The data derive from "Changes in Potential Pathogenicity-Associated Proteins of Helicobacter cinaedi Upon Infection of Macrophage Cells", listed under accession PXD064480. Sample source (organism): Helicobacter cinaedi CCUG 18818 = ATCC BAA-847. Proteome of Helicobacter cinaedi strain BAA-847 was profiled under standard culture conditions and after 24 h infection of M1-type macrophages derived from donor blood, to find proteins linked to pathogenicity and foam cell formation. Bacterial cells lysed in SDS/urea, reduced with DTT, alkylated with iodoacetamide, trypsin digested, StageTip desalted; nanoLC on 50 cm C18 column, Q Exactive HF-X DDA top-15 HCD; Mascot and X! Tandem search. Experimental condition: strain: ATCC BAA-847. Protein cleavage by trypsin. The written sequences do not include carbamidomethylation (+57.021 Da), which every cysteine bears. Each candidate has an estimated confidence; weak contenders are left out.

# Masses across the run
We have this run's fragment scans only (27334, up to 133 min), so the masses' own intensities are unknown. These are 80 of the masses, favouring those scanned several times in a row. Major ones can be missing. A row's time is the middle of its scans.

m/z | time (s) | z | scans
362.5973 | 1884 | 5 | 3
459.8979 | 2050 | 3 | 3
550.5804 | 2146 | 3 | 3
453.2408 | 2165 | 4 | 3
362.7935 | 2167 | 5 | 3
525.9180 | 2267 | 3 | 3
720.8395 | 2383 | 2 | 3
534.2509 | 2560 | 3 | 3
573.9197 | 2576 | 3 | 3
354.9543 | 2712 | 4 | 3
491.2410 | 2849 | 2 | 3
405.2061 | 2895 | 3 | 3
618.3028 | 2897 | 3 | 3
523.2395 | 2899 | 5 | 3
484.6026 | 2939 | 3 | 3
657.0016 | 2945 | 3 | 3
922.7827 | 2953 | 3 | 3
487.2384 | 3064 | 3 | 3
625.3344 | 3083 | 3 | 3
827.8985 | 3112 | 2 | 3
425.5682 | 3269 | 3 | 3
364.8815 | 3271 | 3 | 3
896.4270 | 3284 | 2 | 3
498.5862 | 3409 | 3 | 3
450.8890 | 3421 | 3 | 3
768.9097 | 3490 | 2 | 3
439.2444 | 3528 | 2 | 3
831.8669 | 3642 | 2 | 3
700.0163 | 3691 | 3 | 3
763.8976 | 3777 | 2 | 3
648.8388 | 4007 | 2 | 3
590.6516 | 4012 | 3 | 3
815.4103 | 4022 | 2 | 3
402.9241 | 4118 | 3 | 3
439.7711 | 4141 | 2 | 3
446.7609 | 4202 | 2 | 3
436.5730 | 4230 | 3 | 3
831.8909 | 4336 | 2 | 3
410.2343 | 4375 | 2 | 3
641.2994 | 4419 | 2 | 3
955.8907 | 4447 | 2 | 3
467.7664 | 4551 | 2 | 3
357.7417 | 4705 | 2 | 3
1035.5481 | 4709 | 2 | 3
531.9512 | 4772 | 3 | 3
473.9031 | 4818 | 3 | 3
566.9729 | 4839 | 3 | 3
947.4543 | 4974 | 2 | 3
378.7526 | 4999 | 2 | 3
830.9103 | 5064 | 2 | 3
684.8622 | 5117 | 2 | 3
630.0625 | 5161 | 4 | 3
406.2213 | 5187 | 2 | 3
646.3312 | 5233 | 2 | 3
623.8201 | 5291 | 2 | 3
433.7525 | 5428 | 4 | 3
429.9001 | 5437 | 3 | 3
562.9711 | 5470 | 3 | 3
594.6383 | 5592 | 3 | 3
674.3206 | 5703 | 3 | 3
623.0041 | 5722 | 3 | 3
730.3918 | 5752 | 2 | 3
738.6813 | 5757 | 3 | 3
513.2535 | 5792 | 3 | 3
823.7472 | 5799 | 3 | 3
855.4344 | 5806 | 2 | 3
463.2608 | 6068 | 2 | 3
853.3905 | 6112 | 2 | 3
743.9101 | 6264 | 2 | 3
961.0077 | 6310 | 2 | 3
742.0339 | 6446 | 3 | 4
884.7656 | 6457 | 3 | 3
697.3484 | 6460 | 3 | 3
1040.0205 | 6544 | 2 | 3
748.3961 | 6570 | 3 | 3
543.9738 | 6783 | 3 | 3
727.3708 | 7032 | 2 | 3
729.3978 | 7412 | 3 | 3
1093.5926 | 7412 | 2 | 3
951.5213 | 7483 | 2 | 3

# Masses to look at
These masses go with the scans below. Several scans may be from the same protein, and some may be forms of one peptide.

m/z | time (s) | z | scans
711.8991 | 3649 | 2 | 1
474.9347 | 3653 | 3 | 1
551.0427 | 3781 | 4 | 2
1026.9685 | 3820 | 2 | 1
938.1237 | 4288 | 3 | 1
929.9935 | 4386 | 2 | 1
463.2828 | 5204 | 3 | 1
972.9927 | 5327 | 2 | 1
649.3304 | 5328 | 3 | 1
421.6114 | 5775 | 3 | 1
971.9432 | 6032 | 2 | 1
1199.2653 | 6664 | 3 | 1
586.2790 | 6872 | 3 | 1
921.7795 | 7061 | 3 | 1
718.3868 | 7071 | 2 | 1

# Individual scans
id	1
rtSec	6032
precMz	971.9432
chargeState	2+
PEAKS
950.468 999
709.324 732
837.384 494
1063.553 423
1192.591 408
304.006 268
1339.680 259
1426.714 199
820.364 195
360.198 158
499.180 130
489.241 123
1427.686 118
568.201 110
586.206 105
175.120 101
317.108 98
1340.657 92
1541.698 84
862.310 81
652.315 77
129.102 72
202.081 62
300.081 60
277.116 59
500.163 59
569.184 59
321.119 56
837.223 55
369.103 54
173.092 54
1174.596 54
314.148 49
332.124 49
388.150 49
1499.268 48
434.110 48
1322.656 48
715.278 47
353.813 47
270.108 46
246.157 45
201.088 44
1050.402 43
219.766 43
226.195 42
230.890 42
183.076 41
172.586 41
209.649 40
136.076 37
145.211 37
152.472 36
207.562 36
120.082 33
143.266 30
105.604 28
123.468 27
Assignments: 120.082 -> imm F, 136.076 -> imm Y, 173.092 -> a2, 175.120 -> y1, 183.076 -> b2-H2O, 201.088 -> b2, 202.081 -> internal SN, 246.157 -> y2, 270.108 -> b3-H2O, 277.116 -> internal FE, 317.108 -> internal SND, 360.198 -> y3, 489.241 -> y4, 499.180 -> b5-H2O, 500.163 -> b5-NH3, 586.206 -> b6-H2O, 652.315 -> y5, 709.324 -> y6, 820.364 -> y7-NH3, 837.384 -> y7, 862.310 -> b8-H2O, 950.468 -> y8, 1063.553 -> y9, 1174.596 -> y10-H2O, 1192.591 -> y10, 1322.656 -> y11-NH3, 1339.680 -> y11, 1426.714 -> y12, 1541.698 -> y13
Top candidate: EASNDSFEILQGYENAR
Confidence: near certain

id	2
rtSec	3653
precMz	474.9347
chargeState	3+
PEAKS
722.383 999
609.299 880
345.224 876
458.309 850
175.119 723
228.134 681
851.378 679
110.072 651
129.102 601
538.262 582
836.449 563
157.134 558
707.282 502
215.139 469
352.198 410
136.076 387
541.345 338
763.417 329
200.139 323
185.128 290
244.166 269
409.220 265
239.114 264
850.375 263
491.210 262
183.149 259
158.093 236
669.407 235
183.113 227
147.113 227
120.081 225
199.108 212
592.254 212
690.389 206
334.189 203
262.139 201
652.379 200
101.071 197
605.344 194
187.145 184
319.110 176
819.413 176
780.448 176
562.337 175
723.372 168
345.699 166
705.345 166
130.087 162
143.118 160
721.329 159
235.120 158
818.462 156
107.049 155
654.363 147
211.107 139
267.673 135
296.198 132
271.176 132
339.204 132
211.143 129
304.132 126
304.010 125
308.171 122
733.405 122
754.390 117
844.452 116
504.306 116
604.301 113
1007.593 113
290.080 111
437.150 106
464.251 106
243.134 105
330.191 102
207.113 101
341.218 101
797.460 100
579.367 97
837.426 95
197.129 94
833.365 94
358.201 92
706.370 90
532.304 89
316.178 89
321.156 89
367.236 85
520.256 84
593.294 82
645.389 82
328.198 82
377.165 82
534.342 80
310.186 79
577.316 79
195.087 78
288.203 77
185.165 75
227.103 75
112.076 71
Assignments: 101.071 -> imm Q, 110.072 -> imm H, 158.093 -> y1-NH3, 175.119 -> y1, 187.145 -> a2, 197.129 -> b2-H2O, 215.139 -> b2, 271.176 -> y2-NH3, 288.203 -> y2, 328.198 -> y3-NH3, 334.189 -> b3-H2O, 339.204 -> internal PLQ, 345.224 -> y3, 345.699 -> b6(2+), 352.198 -> b3, 458.309 -> y4, 534.342 -> a5, 541.345 -> y5-CH4SO, 562.337 -> b5, 605.344 -> y5, 669.407 -> y6-CH4SO, 690.389 -> b6, 733.405 -> y6, 797.460 -> y7-CH4SO, 1007.593 -> y9-CH4SO
Top candidate: LTHPLQQM[Oxidation]LGLR
Confidence: near certain

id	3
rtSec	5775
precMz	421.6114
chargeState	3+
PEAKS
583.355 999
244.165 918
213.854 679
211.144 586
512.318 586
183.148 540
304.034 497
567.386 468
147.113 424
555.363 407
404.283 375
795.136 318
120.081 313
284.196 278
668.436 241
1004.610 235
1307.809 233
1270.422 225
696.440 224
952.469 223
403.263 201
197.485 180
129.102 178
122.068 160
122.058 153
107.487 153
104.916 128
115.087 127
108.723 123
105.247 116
Assignments: 129.102 -> y1-H2O, 147.113 -> y1, 244.165 -> y2, 284.196 -> y5(2+), 512.318 -> b4, 555.363 -> a5, 567.386 -> y5, 583.355 -> b5, 696.440 -> b6
Top candidate: RLIEALPLIPK
Confidence: near certain

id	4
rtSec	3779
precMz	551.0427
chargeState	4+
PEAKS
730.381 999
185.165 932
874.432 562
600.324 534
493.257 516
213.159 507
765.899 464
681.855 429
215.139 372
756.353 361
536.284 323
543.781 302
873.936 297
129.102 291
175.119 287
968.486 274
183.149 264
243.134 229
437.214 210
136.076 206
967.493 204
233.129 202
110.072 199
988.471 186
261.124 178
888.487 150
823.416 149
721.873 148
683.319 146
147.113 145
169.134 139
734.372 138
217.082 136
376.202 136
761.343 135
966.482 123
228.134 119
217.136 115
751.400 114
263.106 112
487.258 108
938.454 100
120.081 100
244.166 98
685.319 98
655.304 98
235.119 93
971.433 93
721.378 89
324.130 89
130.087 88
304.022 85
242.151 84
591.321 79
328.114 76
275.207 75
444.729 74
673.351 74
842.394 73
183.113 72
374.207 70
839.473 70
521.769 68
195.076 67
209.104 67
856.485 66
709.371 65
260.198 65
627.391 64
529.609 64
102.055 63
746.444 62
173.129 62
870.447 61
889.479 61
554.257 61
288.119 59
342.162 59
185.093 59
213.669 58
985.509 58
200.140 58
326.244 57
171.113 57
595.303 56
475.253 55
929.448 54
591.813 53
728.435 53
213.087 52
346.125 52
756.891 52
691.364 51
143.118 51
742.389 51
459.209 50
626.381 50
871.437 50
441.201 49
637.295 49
Assignments: 102.055 -> imm E, 110.072 -> imm H, 136.076 -> imm Y, 175.119 -> y1, 185.165 -> a2, 213.159 -> b2, 215.139 -> internal LT, 217.082 -> internal TD, 233.129 -> internal PY-CO, 235.119 -> internal PH, 243.134 -> internal LE, 261.124 -> internal PY, 288.119 -> internal TDA, 326.244 -> b3, 328.114 -> internal ETD-H2O, 346.125 -> internal ETD, 374.207 -> internal PYL, 376.202 -> y6(2+), 444.729 -> y7(2+), 459.209 -> internal LETD, 475.253 -> internal PYLT, 487.258 -> y12(3+), 493.257 -> y8(2+), 543.781 -> y9(2+), 591.321 -> y10-H2O(2+), 591.813 -> y10-NH3(2+), 600.324 -> y10(2+), 681.855 -> y11(2+), 709.371 -> internal PYLTPH, 721.378 -> y12-H2O(2+), 721.873 -> y12-NH3(2+), 730.381 -> y12(2+), 734.372 -> y6-NH3, 751.400 -> y6, 756.891 -> y13-H2O(2+), 765.899 -> y13(2+), 823.416 -> y14(2+), 870.447 -> y7-H2O, 871.437 -> y7-NH3, 873.936 -> y15(2+), 874.432 -> y15(2+) iso1, 929.448 -> y16-H2O(2+), 938.454 -> y16(2+), 967.493 -> y8-H2O, 968.486 -> y8-NH3, 985.509 -> y8
Top candidate: IVLETDAPYLTPHPHRGER
Confidence: near certain
Probably mixed in: HADIVM[Oxidation]PITTSYER (3+, m/z 550.27): 209.104 -> b2, 324.130 -> b3, 437.214 -> b4, 536.284 -> b5, 554.257 -> y4, 655.304 -> y5, 683.319 -> b6, 756.353 -> y6

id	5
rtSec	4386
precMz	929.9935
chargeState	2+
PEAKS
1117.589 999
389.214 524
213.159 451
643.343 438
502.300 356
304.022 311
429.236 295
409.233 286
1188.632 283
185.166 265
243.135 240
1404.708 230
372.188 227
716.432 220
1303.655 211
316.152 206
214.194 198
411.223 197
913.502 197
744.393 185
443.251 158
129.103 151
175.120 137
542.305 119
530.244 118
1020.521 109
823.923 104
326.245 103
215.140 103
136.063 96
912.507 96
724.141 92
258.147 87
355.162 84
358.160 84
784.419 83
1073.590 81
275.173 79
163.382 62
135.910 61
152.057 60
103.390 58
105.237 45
Against scan 4, the neutral mass is about 342.17 Da lighter. The peaks in common include scan 4's b2, b3 and y1. Shifted by that mass: that scan's y6 to 409.233 (y3 here), y8 to 643.343 (y5 here).
Assignments: 175.120 -> y1, 185.166 -> a2, 213.159 -> b2, 215.140 -> internal LT, 243.135 -> internal LE, 326.245 -> b3, 409.233 -> y3, 443.251 -> internal VLET, 643.343 -> y5, 744.393 -> y6, 823.923 -> y14(2+), 1117.589 -> y9, 1188.632 -> y10, 1303.655 -> y11, 1404.708 -> y12
Top candidate: IVLETDAPYLTPHPHR
Confidence: near certain

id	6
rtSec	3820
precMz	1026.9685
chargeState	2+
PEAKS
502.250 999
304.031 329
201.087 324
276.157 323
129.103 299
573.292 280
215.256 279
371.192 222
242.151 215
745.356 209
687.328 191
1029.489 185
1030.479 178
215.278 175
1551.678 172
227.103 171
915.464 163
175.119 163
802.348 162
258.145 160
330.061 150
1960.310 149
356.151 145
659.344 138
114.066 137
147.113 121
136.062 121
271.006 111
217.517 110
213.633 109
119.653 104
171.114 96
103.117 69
Assignments: none
Top candidate: no confident match

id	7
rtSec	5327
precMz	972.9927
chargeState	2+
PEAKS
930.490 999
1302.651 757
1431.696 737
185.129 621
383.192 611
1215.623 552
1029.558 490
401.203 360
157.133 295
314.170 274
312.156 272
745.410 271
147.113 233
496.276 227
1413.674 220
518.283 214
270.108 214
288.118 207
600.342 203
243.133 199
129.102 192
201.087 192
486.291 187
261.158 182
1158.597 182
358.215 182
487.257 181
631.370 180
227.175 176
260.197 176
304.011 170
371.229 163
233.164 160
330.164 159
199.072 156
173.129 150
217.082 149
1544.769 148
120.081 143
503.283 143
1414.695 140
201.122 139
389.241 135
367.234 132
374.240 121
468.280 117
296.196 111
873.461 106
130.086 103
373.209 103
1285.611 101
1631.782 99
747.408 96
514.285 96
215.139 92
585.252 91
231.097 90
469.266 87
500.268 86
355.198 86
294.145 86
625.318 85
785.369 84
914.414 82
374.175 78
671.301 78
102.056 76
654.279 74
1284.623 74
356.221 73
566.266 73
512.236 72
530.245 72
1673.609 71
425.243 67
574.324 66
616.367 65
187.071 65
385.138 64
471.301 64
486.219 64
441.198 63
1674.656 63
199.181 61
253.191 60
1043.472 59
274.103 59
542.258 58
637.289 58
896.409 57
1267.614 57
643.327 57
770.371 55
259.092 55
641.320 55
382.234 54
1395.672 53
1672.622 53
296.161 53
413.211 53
Assignments: 102.056 -> imm E, 129.102 -> y1-H2O, 130.086 -> y1-NH3, 147.113 -> y1, 157.133 -> a2, 173.129 -> internal SI-CO, 185.129 -> b2, 187.071 -> internal GE, 199.072 -> internal ES-H2O, 201.087 -> internal AE, 201.122 -> internal SI, 215.139 -> internal IE-CO, 217.082 -> internal ES, 231.097 -> internal EE-CO, 243.133 -> internal IE, 259.092 -> internal EE, 260.197 -> y2, 270.108 -> internal AES-H2O, 274.103 -> internal ESG, 288.118 -> internal AES, 296.161 -> b3-H2O, 312.156 -> internal ESI-H2O, 314.170 -> b3, 330.164 -> internal ESI, 371.229 -> y3-H2O, 373.209 -> a4, 383.192 -> b4-H2O, 389.241 -> y3, 401.203 -> b4, 413.211 -> internal GQNL, 486.219 -> internal NLEE, 486.291 -> a5, 496.276 -> b5-H2O, 500.268 -> y4-H2O, 514.285 -> b5, 518.283 -> y4, 625.318 -> b6-H2O, 631.370 -> y5, 643.327 -> b6, 745.410 -> y6, 873.461 -> y7, 930.490 -> y8, 1029.558 -> y9, 1158.597 -> y10, 1215.623 -> y11, 1285.611 -> y12-NH3, 1302.651 -> y12, 1413.674 -> y13-H2O, 1431.696 -> y13, 1544.769 -> y14
Top candidate: LAESIESGEVGQNLEEIK
Confidence: near certain

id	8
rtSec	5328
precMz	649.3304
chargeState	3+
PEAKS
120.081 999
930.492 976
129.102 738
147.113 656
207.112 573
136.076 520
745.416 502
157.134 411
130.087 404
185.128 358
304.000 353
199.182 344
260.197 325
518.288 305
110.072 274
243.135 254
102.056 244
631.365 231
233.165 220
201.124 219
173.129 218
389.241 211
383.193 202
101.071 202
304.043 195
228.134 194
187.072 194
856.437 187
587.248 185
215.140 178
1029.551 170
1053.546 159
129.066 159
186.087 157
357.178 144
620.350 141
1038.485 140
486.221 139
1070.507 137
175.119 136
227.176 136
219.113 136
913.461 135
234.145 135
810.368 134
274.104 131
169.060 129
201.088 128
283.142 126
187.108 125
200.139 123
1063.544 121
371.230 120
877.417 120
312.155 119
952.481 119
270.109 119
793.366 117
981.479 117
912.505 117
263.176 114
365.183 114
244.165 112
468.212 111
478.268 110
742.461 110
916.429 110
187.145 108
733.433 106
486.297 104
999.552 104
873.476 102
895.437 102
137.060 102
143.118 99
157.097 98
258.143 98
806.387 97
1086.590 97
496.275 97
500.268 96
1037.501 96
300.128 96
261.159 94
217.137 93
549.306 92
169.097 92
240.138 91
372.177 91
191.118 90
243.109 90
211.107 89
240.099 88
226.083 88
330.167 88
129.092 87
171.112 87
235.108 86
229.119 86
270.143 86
Assignments: 101.071 -> imm Q, 102.056 -> imm E, 129.102 -> y1-H2O, 130.087 -> y1-NH3, 147.113 -> y1, 157.134 -> a2, 185.128 -> b2, 260.197 -> y2, 274.104 -> internal ESG, 300.128 -> internal GQN, 312.155 -> internal ESI-H2O, 330.167 -> internal ESI, 357.178 -> internal NLE, 371.230 -> y3-H2O, 372.177 -> internal LEE, 383.193 -> b4-H2O, 389.241 -> y3, 486.221 -> internal NLEE, 496.275 -> b5-H2O, 500.268 -> y4-H2O, 518.288 -> y4, 631.365 -> y5, 745.416 -> y6, 856.437 -> y7-NH3, 873.476 -> y7, 913.461 -> y8-NH3, 916.429 -> b9, 930.492 -> y8, 1029.551 -> y9
Top candidate: LAESIESGEVGQNLEEIK selected as M+1
Confidence: near certain

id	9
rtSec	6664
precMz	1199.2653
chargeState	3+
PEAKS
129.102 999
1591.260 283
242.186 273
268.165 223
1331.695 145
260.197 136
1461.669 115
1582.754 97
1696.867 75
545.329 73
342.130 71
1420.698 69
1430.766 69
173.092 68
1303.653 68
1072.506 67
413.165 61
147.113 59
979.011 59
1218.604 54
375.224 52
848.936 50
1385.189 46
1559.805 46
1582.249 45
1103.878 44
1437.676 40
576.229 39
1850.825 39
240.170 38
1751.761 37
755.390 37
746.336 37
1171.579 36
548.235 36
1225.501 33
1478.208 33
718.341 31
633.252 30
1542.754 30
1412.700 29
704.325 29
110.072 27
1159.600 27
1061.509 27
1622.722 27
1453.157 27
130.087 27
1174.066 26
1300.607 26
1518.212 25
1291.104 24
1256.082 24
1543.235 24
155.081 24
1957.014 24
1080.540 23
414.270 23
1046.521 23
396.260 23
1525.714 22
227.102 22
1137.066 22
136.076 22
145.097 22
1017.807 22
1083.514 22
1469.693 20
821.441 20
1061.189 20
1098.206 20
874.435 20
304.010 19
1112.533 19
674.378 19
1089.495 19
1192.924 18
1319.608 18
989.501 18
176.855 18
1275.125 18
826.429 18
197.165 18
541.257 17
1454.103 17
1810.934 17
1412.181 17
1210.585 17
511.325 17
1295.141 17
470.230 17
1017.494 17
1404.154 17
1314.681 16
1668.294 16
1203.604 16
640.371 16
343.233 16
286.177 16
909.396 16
Assignments: none
Top candidate: no reliable match

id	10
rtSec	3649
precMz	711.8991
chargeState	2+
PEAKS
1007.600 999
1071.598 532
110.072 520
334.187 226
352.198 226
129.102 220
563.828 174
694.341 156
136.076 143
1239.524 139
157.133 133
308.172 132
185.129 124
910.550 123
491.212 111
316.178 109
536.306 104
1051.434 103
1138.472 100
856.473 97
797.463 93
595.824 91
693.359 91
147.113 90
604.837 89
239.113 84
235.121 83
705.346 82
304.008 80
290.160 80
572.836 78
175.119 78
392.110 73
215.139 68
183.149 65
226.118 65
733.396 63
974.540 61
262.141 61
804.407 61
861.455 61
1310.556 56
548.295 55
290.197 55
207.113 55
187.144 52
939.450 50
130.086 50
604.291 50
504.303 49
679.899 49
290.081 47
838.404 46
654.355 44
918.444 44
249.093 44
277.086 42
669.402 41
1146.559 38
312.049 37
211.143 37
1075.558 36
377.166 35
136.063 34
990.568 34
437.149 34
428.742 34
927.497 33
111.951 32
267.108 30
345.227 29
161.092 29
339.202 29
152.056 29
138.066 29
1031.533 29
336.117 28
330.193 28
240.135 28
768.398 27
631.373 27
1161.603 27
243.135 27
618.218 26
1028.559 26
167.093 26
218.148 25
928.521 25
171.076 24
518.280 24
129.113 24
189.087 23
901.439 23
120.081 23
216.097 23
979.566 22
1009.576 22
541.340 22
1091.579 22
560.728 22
Same neutral mass as scan 2, in a different charge state and at about the same time. The peaks in common include scan 2's b2, b3, y1, y3 and y6.
Assignments: 110.072 -> imm H, 129.113 -> imm R, 175.119 -> y1, 187.144 -> a2, 215.139 -> b2, 334.187 -> b3-H2O, 339.202 -> internal PLQ, 345.227 -> y3, 352.198 -> b3, 504.303 -> y9-CH4SO(2+), 536.306 -> y9(2+), 572.836 -> y10-CH4SO(2+), 604.837 -> y10(2+), 669.402 -> y6-CH4SO, 679.899 -> precursor-CH4SO(2+), 733.396 -> y6, 797.463 -> y7-CH4SO, 861.455 -> y7, 910.550 -> y8-CH4SO, 974.540 -> y8, 1007.600 -> y9-CH4SO, 1071.598 -> y9
Top candidate: LTHPLQQM[Oxidation]LGLR
Confidence: near certain

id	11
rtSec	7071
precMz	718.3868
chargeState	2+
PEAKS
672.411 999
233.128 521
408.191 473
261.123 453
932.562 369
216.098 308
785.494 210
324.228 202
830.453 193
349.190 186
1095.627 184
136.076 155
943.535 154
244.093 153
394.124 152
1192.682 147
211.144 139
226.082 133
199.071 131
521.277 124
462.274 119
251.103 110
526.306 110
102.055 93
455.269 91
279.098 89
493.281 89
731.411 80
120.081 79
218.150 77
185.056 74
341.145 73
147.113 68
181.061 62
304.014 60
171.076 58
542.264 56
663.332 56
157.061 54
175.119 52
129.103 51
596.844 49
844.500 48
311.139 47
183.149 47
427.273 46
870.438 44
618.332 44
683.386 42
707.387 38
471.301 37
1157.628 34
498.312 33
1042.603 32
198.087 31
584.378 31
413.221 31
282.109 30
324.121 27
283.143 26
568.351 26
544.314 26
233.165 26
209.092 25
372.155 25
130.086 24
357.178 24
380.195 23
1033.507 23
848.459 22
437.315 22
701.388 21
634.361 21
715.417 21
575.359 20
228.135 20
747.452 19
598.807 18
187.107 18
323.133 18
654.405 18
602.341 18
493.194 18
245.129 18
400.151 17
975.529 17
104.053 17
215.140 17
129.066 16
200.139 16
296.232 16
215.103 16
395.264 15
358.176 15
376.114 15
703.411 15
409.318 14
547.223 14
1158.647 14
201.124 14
Assignments: 102.055 -> imm E, 104.053 -> imm M, 120.081 -> imm F, 129.103 -> y1-H2O, 130.086 -> y1-NH3, 136.076 -> imm Y, 147.113 -> y1, 183.149 -> internal IP-CO, 200.139 -> y2-H2O, 201.124 -> y2-NH3, 211.144 -> internal IP, 216.098 -> a2, 218.150 -> y2, 226.082 -> b2-H2O, 233.128 -> internal PY-CO, 244.093 -> b2, 245.129 -> internal IM, 261.123 -> internal PY, 283.143 -> internal YF-CO, 311.139 -> internal YF, 323.133 -> b3-H2O, 324.121 -> b3-NH3, 324.228 -> internal IPL, 341.145 -> b3, 349.190 -> y3, 408.191 -> internal PYF, 437.315 -> internal IPLI, 455.269 -> internal PLIM, 462.274 -> y4, 521.277 -> internal PYFI, 526.306 -> internal PLIMA, 575.359 -> y5, 596.844 -> y10(2+), 618.332 -> internal PYFIP, 672.411 -> y6, 731.411 -> internal PYFIPL, 785.494 -> y7, 932.562 -> y8, 1095.627 -> y9, 1192.682 -> y10
Top candidate: NEPYFIPLIMAK
Confidence: near certain

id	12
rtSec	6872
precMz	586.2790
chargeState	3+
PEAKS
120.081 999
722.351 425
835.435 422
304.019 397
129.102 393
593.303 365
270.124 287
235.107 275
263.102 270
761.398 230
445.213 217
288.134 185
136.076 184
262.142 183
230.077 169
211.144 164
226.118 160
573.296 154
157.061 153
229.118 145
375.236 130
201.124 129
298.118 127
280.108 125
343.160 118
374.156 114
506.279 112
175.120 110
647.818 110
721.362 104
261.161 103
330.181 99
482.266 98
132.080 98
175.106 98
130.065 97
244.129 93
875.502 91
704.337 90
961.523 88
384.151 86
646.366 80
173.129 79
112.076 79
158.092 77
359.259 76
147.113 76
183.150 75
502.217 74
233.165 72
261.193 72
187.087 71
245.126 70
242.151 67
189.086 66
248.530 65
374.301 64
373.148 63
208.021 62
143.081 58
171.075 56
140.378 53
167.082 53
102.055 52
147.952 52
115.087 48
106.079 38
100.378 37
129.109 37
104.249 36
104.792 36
Assignments: 102.055 -> a1, 120.081 -> imm F, 158.092 -> y1-NH3, 175.120 -> y1, 245.126 -> y2-NH3, 288.134 -> a2, 298.118 -> b2-H2O, 375.236 -> y3, 482.266 -> y8(2+), 506.279 -> y4, 593.303 -> y5, 647.818 -> y11(2+), 704.337 -> y6-H2O, 721.362 -> y12(2+), 722.351 -> y6, 835.435 -> y7
Top candidate: EWFDTDKIESMLSR
Confidence: near certain

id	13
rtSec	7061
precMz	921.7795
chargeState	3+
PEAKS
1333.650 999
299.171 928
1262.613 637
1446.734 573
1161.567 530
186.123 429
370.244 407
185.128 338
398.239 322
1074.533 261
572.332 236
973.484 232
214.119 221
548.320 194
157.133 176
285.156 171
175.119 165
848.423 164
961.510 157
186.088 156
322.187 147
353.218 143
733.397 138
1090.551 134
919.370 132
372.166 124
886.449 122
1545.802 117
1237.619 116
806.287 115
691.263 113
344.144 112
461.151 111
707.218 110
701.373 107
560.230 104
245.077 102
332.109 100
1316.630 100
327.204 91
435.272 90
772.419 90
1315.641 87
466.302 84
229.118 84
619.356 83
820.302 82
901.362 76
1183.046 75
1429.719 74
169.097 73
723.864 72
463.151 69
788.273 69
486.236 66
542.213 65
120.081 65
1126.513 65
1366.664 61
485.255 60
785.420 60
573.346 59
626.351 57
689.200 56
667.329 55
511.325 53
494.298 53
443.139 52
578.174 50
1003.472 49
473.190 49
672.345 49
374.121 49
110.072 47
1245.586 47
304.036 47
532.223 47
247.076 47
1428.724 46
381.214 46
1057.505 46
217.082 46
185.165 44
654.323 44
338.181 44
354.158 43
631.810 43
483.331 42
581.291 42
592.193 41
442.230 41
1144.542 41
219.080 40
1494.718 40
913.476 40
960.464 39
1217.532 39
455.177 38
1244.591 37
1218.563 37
Assignments: 110.072 -> imm H, 120.081 -> imm F, 157.133 -> a2, 175.119 -> y1, 185.128 -> b2, 186.088 -> internal AN, 186.123 -> internal NV-CO, 214.119 -> internal NV, 217.082 -> internal SE, 219.080 -> internal MS, 229.118 -> internal LD, 245.077 -> internal ED, 247.076 -> internal DM, 285.156 -> internal ANV, 299.171 -> b3, 322.187 -> y2, 327.204 -> internal NVL, 332.109 -> internal SED, 344.144 -> internal DEV, 370.244 -> a4, 374.121 -> internal EDE, 381.214 -> b4-NH3, 398.239 -> b4, 435.272 -> y3, 442.230 -> internal NVLD, 461.151 -> internal SEDE, 463.151 -> internal DMSE, 473.190 -> internal EDEV, 483.331 -> a5, 494.298 -> b5-NH3, 511.325 -> b5, 572.332 -> y4, 581.291 -> y10(2+), 626.351 -> b6, 631.810 -> y11(2+), 667.329 -> y12(2+), 701.373 -> y5, 723.864 -> y13(2+), 886.449 -> y7, 1003.472 -> y18(2+), 1057.505 -> y9-NH3, 1074.533 -> y9, 1126.513 -> y20(2+), 1144.542 -> y10-NH3, 1161.567 -> y10, 1183.046 -> y21(2+), 1217.532 -> b11, 1244.591 -> y11-H2O, 1245.586 -> y11-NH3, 1262.613 -> y11, 1315.641 -> y12-H2O, 1316.630 -> y12-NH3, 1333.650 -> y12, 1428.724 -> y13-H2O, 1429.719 -> y13-NH3, 1446.734 -> y13, 1545.802 -> y14
Top candidate: LANVLDMSEDEVIATSTSNAEHLFR selected as M+1
Confidence: near certain

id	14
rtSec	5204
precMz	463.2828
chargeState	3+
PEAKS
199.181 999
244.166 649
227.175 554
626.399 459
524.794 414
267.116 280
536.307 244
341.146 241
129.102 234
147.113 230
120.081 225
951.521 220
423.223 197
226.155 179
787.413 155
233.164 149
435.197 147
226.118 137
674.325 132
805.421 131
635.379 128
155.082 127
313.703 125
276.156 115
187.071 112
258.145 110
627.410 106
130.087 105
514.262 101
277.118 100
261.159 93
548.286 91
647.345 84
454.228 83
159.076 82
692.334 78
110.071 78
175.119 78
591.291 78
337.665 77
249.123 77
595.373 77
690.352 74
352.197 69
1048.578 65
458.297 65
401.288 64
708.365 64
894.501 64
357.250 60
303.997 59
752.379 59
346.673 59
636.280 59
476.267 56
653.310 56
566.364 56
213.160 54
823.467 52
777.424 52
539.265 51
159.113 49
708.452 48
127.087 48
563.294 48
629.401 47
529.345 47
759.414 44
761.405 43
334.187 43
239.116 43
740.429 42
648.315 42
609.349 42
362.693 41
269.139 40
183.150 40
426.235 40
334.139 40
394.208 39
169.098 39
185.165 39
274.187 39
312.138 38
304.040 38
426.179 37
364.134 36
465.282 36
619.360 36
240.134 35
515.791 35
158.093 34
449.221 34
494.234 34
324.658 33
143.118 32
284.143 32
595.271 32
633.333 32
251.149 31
Assignments: 110.071 -> imm H, 129.102 -> y1-H2O, 130.087 -> y1-NH3, 147.113 -> y1, 199.181 -> a2, 226.118 -> internal PGA, 226.155 -> y2-H2O, 227.175 -> b2, 244.166 -> y2, 334.187 -> internal IHT-H2O, 341.146 -> internal PGAD, 352.197 -> internal IHT, 357.250 -> y3, 454.228 -> internal PGADI, 458.297 -> y4, 465.282 -> internal IHTL, 476.267 -> y9(2+), 515.791 -> y10-H2O(2+), 524.794 -> y10(2+), 591.291 -> internal PGADIH, 823.467 -> y7, 894.501 -> y8, 951.521 -> y9, 1048.578 -> y10
Top candidate: IIIPGADIHTLPK
Confidence: near certain

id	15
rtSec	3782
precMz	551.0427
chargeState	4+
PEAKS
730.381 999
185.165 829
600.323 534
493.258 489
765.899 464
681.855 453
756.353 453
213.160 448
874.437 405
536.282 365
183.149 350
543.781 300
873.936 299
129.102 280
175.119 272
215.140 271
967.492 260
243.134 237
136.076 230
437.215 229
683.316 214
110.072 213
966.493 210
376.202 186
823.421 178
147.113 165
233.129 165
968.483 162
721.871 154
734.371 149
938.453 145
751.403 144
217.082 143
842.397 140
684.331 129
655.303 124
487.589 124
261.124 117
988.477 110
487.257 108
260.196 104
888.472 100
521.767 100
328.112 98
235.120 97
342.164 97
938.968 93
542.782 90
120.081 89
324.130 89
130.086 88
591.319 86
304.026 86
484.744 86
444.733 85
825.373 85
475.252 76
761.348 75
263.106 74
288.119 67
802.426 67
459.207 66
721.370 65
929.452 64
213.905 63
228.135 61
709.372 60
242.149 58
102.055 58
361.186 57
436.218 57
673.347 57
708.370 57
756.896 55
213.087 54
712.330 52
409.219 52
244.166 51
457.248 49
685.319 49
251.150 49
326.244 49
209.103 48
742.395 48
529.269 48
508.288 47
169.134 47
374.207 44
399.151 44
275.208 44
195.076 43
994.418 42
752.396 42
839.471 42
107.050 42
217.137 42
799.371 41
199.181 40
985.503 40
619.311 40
Same precursor as scan 4 and at about the same time. Shared peaks include that scan's y10(2+), y11(2+), y12(2+), y12(3+), y13(2+), y14(2+), y15(2+) and y16(2+).
Assignments: 102.055 -> imm E, 110.072 -> imm H, 136.076 -> imm Y, 175.119 -> y1, 185.165 -> a2, 213.160 -> b2, 215.140 -> internal LT, 217.082 -> internal TD, 233.129 -> internal PY-CO, 235.120 -> internal PH, 243.134 -> internal LE, 261.124 -> internal PY, 288.119 -> internal TDA, 326.244 -> b3, 361.186 -> y3, 374.207 -> internal PYL, 376.202 -> y6(2+), 436.218 -> y7-NH3(2+), 444.733 -> y7(2+), 459.207 -> internal LETD, 475.252 -> internal PYLT, 484.744 -> y8-NH3(2+), 487.257 -> y12(3+), 487.589 -> y12(3+) iso1, 493.258 -> y8(2+), 543.781 -> y9(2+), 591.319 -> y10-H2O(2+), 600.323 -> y10(2+), 673.347 -> y11-NH3(2+), 681.855 -> y11(2+), 709.372 -> internal PYLTPH, 721.370 -> y12-H2O(2+), 721.871 -> y12-NH3(2+), 730.381 -> y12(2+), 734.371 -> y6-NH3, 742.395 -> b7, 751.403 -> y6, 756.896 -> y13-H2O(2+), 765.899 -> y13(2+), 823.421 -> y14(2+), 873.936 -> y15(2+), 874.437 -> y15(2+) iso1, 929.452 -> y16-H2O(2+), 938.453 -> y16(2+), 967.492 -> y8-H2O, 968.483 -> y8-NH3, 985.503 -> y8
Top candidate: IVLETDAPYLTPHPHRGER
Confidence: near certain
Probably mixed in: HADIVM[Oxidation]PITTSYER (3+, m/z 550.27): 209.103 -> b2, 324.130 -> b3, 437.215 -> b4, 536.282 -> b5, 655.303 -> y5, 683.316 -> b6, 756.353 -> y6, 966.493 -> y8

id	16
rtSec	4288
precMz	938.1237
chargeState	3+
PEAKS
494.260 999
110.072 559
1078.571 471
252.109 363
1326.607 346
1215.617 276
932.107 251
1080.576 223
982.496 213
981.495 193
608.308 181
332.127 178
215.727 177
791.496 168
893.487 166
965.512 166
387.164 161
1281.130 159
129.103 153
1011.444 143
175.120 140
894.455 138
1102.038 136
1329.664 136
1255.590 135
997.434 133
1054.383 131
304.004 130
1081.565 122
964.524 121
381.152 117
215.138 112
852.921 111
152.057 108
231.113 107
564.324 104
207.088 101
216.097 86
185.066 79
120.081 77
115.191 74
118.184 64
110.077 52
Assignments: none
Top candidate: unidentified

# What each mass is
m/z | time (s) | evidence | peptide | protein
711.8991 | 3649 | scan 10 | LTHPLQQM[Oxidation]LGLR | porA
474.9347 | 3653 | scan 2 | LTHPLQQM[Oxidation]LGLR | porA
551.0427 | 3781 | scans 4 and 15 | IVLETDAPYLTPHPHRGER | Hydrolase, TatD family (A0AAI8MQB0)
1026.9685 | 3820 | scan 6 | unknown | -
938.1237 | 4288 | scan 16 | unknown | -
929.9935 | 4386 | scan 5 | IVLETDAPYLTPHPHR | Hydrolase, TatD family (A0AAI8MQB0)
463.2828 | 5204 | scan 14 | IIIPGADIHTLPK | Hydrolase, TatD family (A0AAI8MQB0)
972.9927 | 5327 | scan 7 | LAESIESGEVGQNLEEIK | Hydrolase, TatD family (A0AAI8MQB0)
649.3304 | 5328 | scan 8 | LAESIESGEVGQNLEEIK selected as M+1 | Hydrolase, TatD family (A0AAI8MQB0)
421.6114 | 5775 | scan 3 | RLIEALPLIPK | Hydrolase, TatD family (A0AAI8MQB0)
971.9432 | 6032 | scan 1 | EASNDSFEILQGYENAR | Hydrolase, TatD family (A0AAI8MQB0)
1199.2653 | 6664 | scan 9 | unknown | -
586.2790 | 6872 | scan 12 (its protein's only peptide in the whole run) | EWFDTDKIESMLSR | Uncharacterized protein (A0ABN0BC06) (rests on one peptide)
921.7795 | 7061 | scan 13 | LANVLDMSEDEVIATSTSNAEHLFR selected as M+1 | Hydrolase, TatD family (A0AAI8MQB0)
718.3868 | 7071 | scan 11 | NEPYFIPLIMAK | Hydrolase, TatD family (A0AAI8MQB0)

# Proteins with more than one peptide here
- Scans 1, 3, 4, 5, 7, 8, 11, 13, 14 and 15: 8 peptides of Hydrolase, TatD family (HCBAA847_2206, A0AAI8MQB0). These scans cover residues 32-44, 96-113, 140-156, 190-200 and 203-258 of its 263 residues.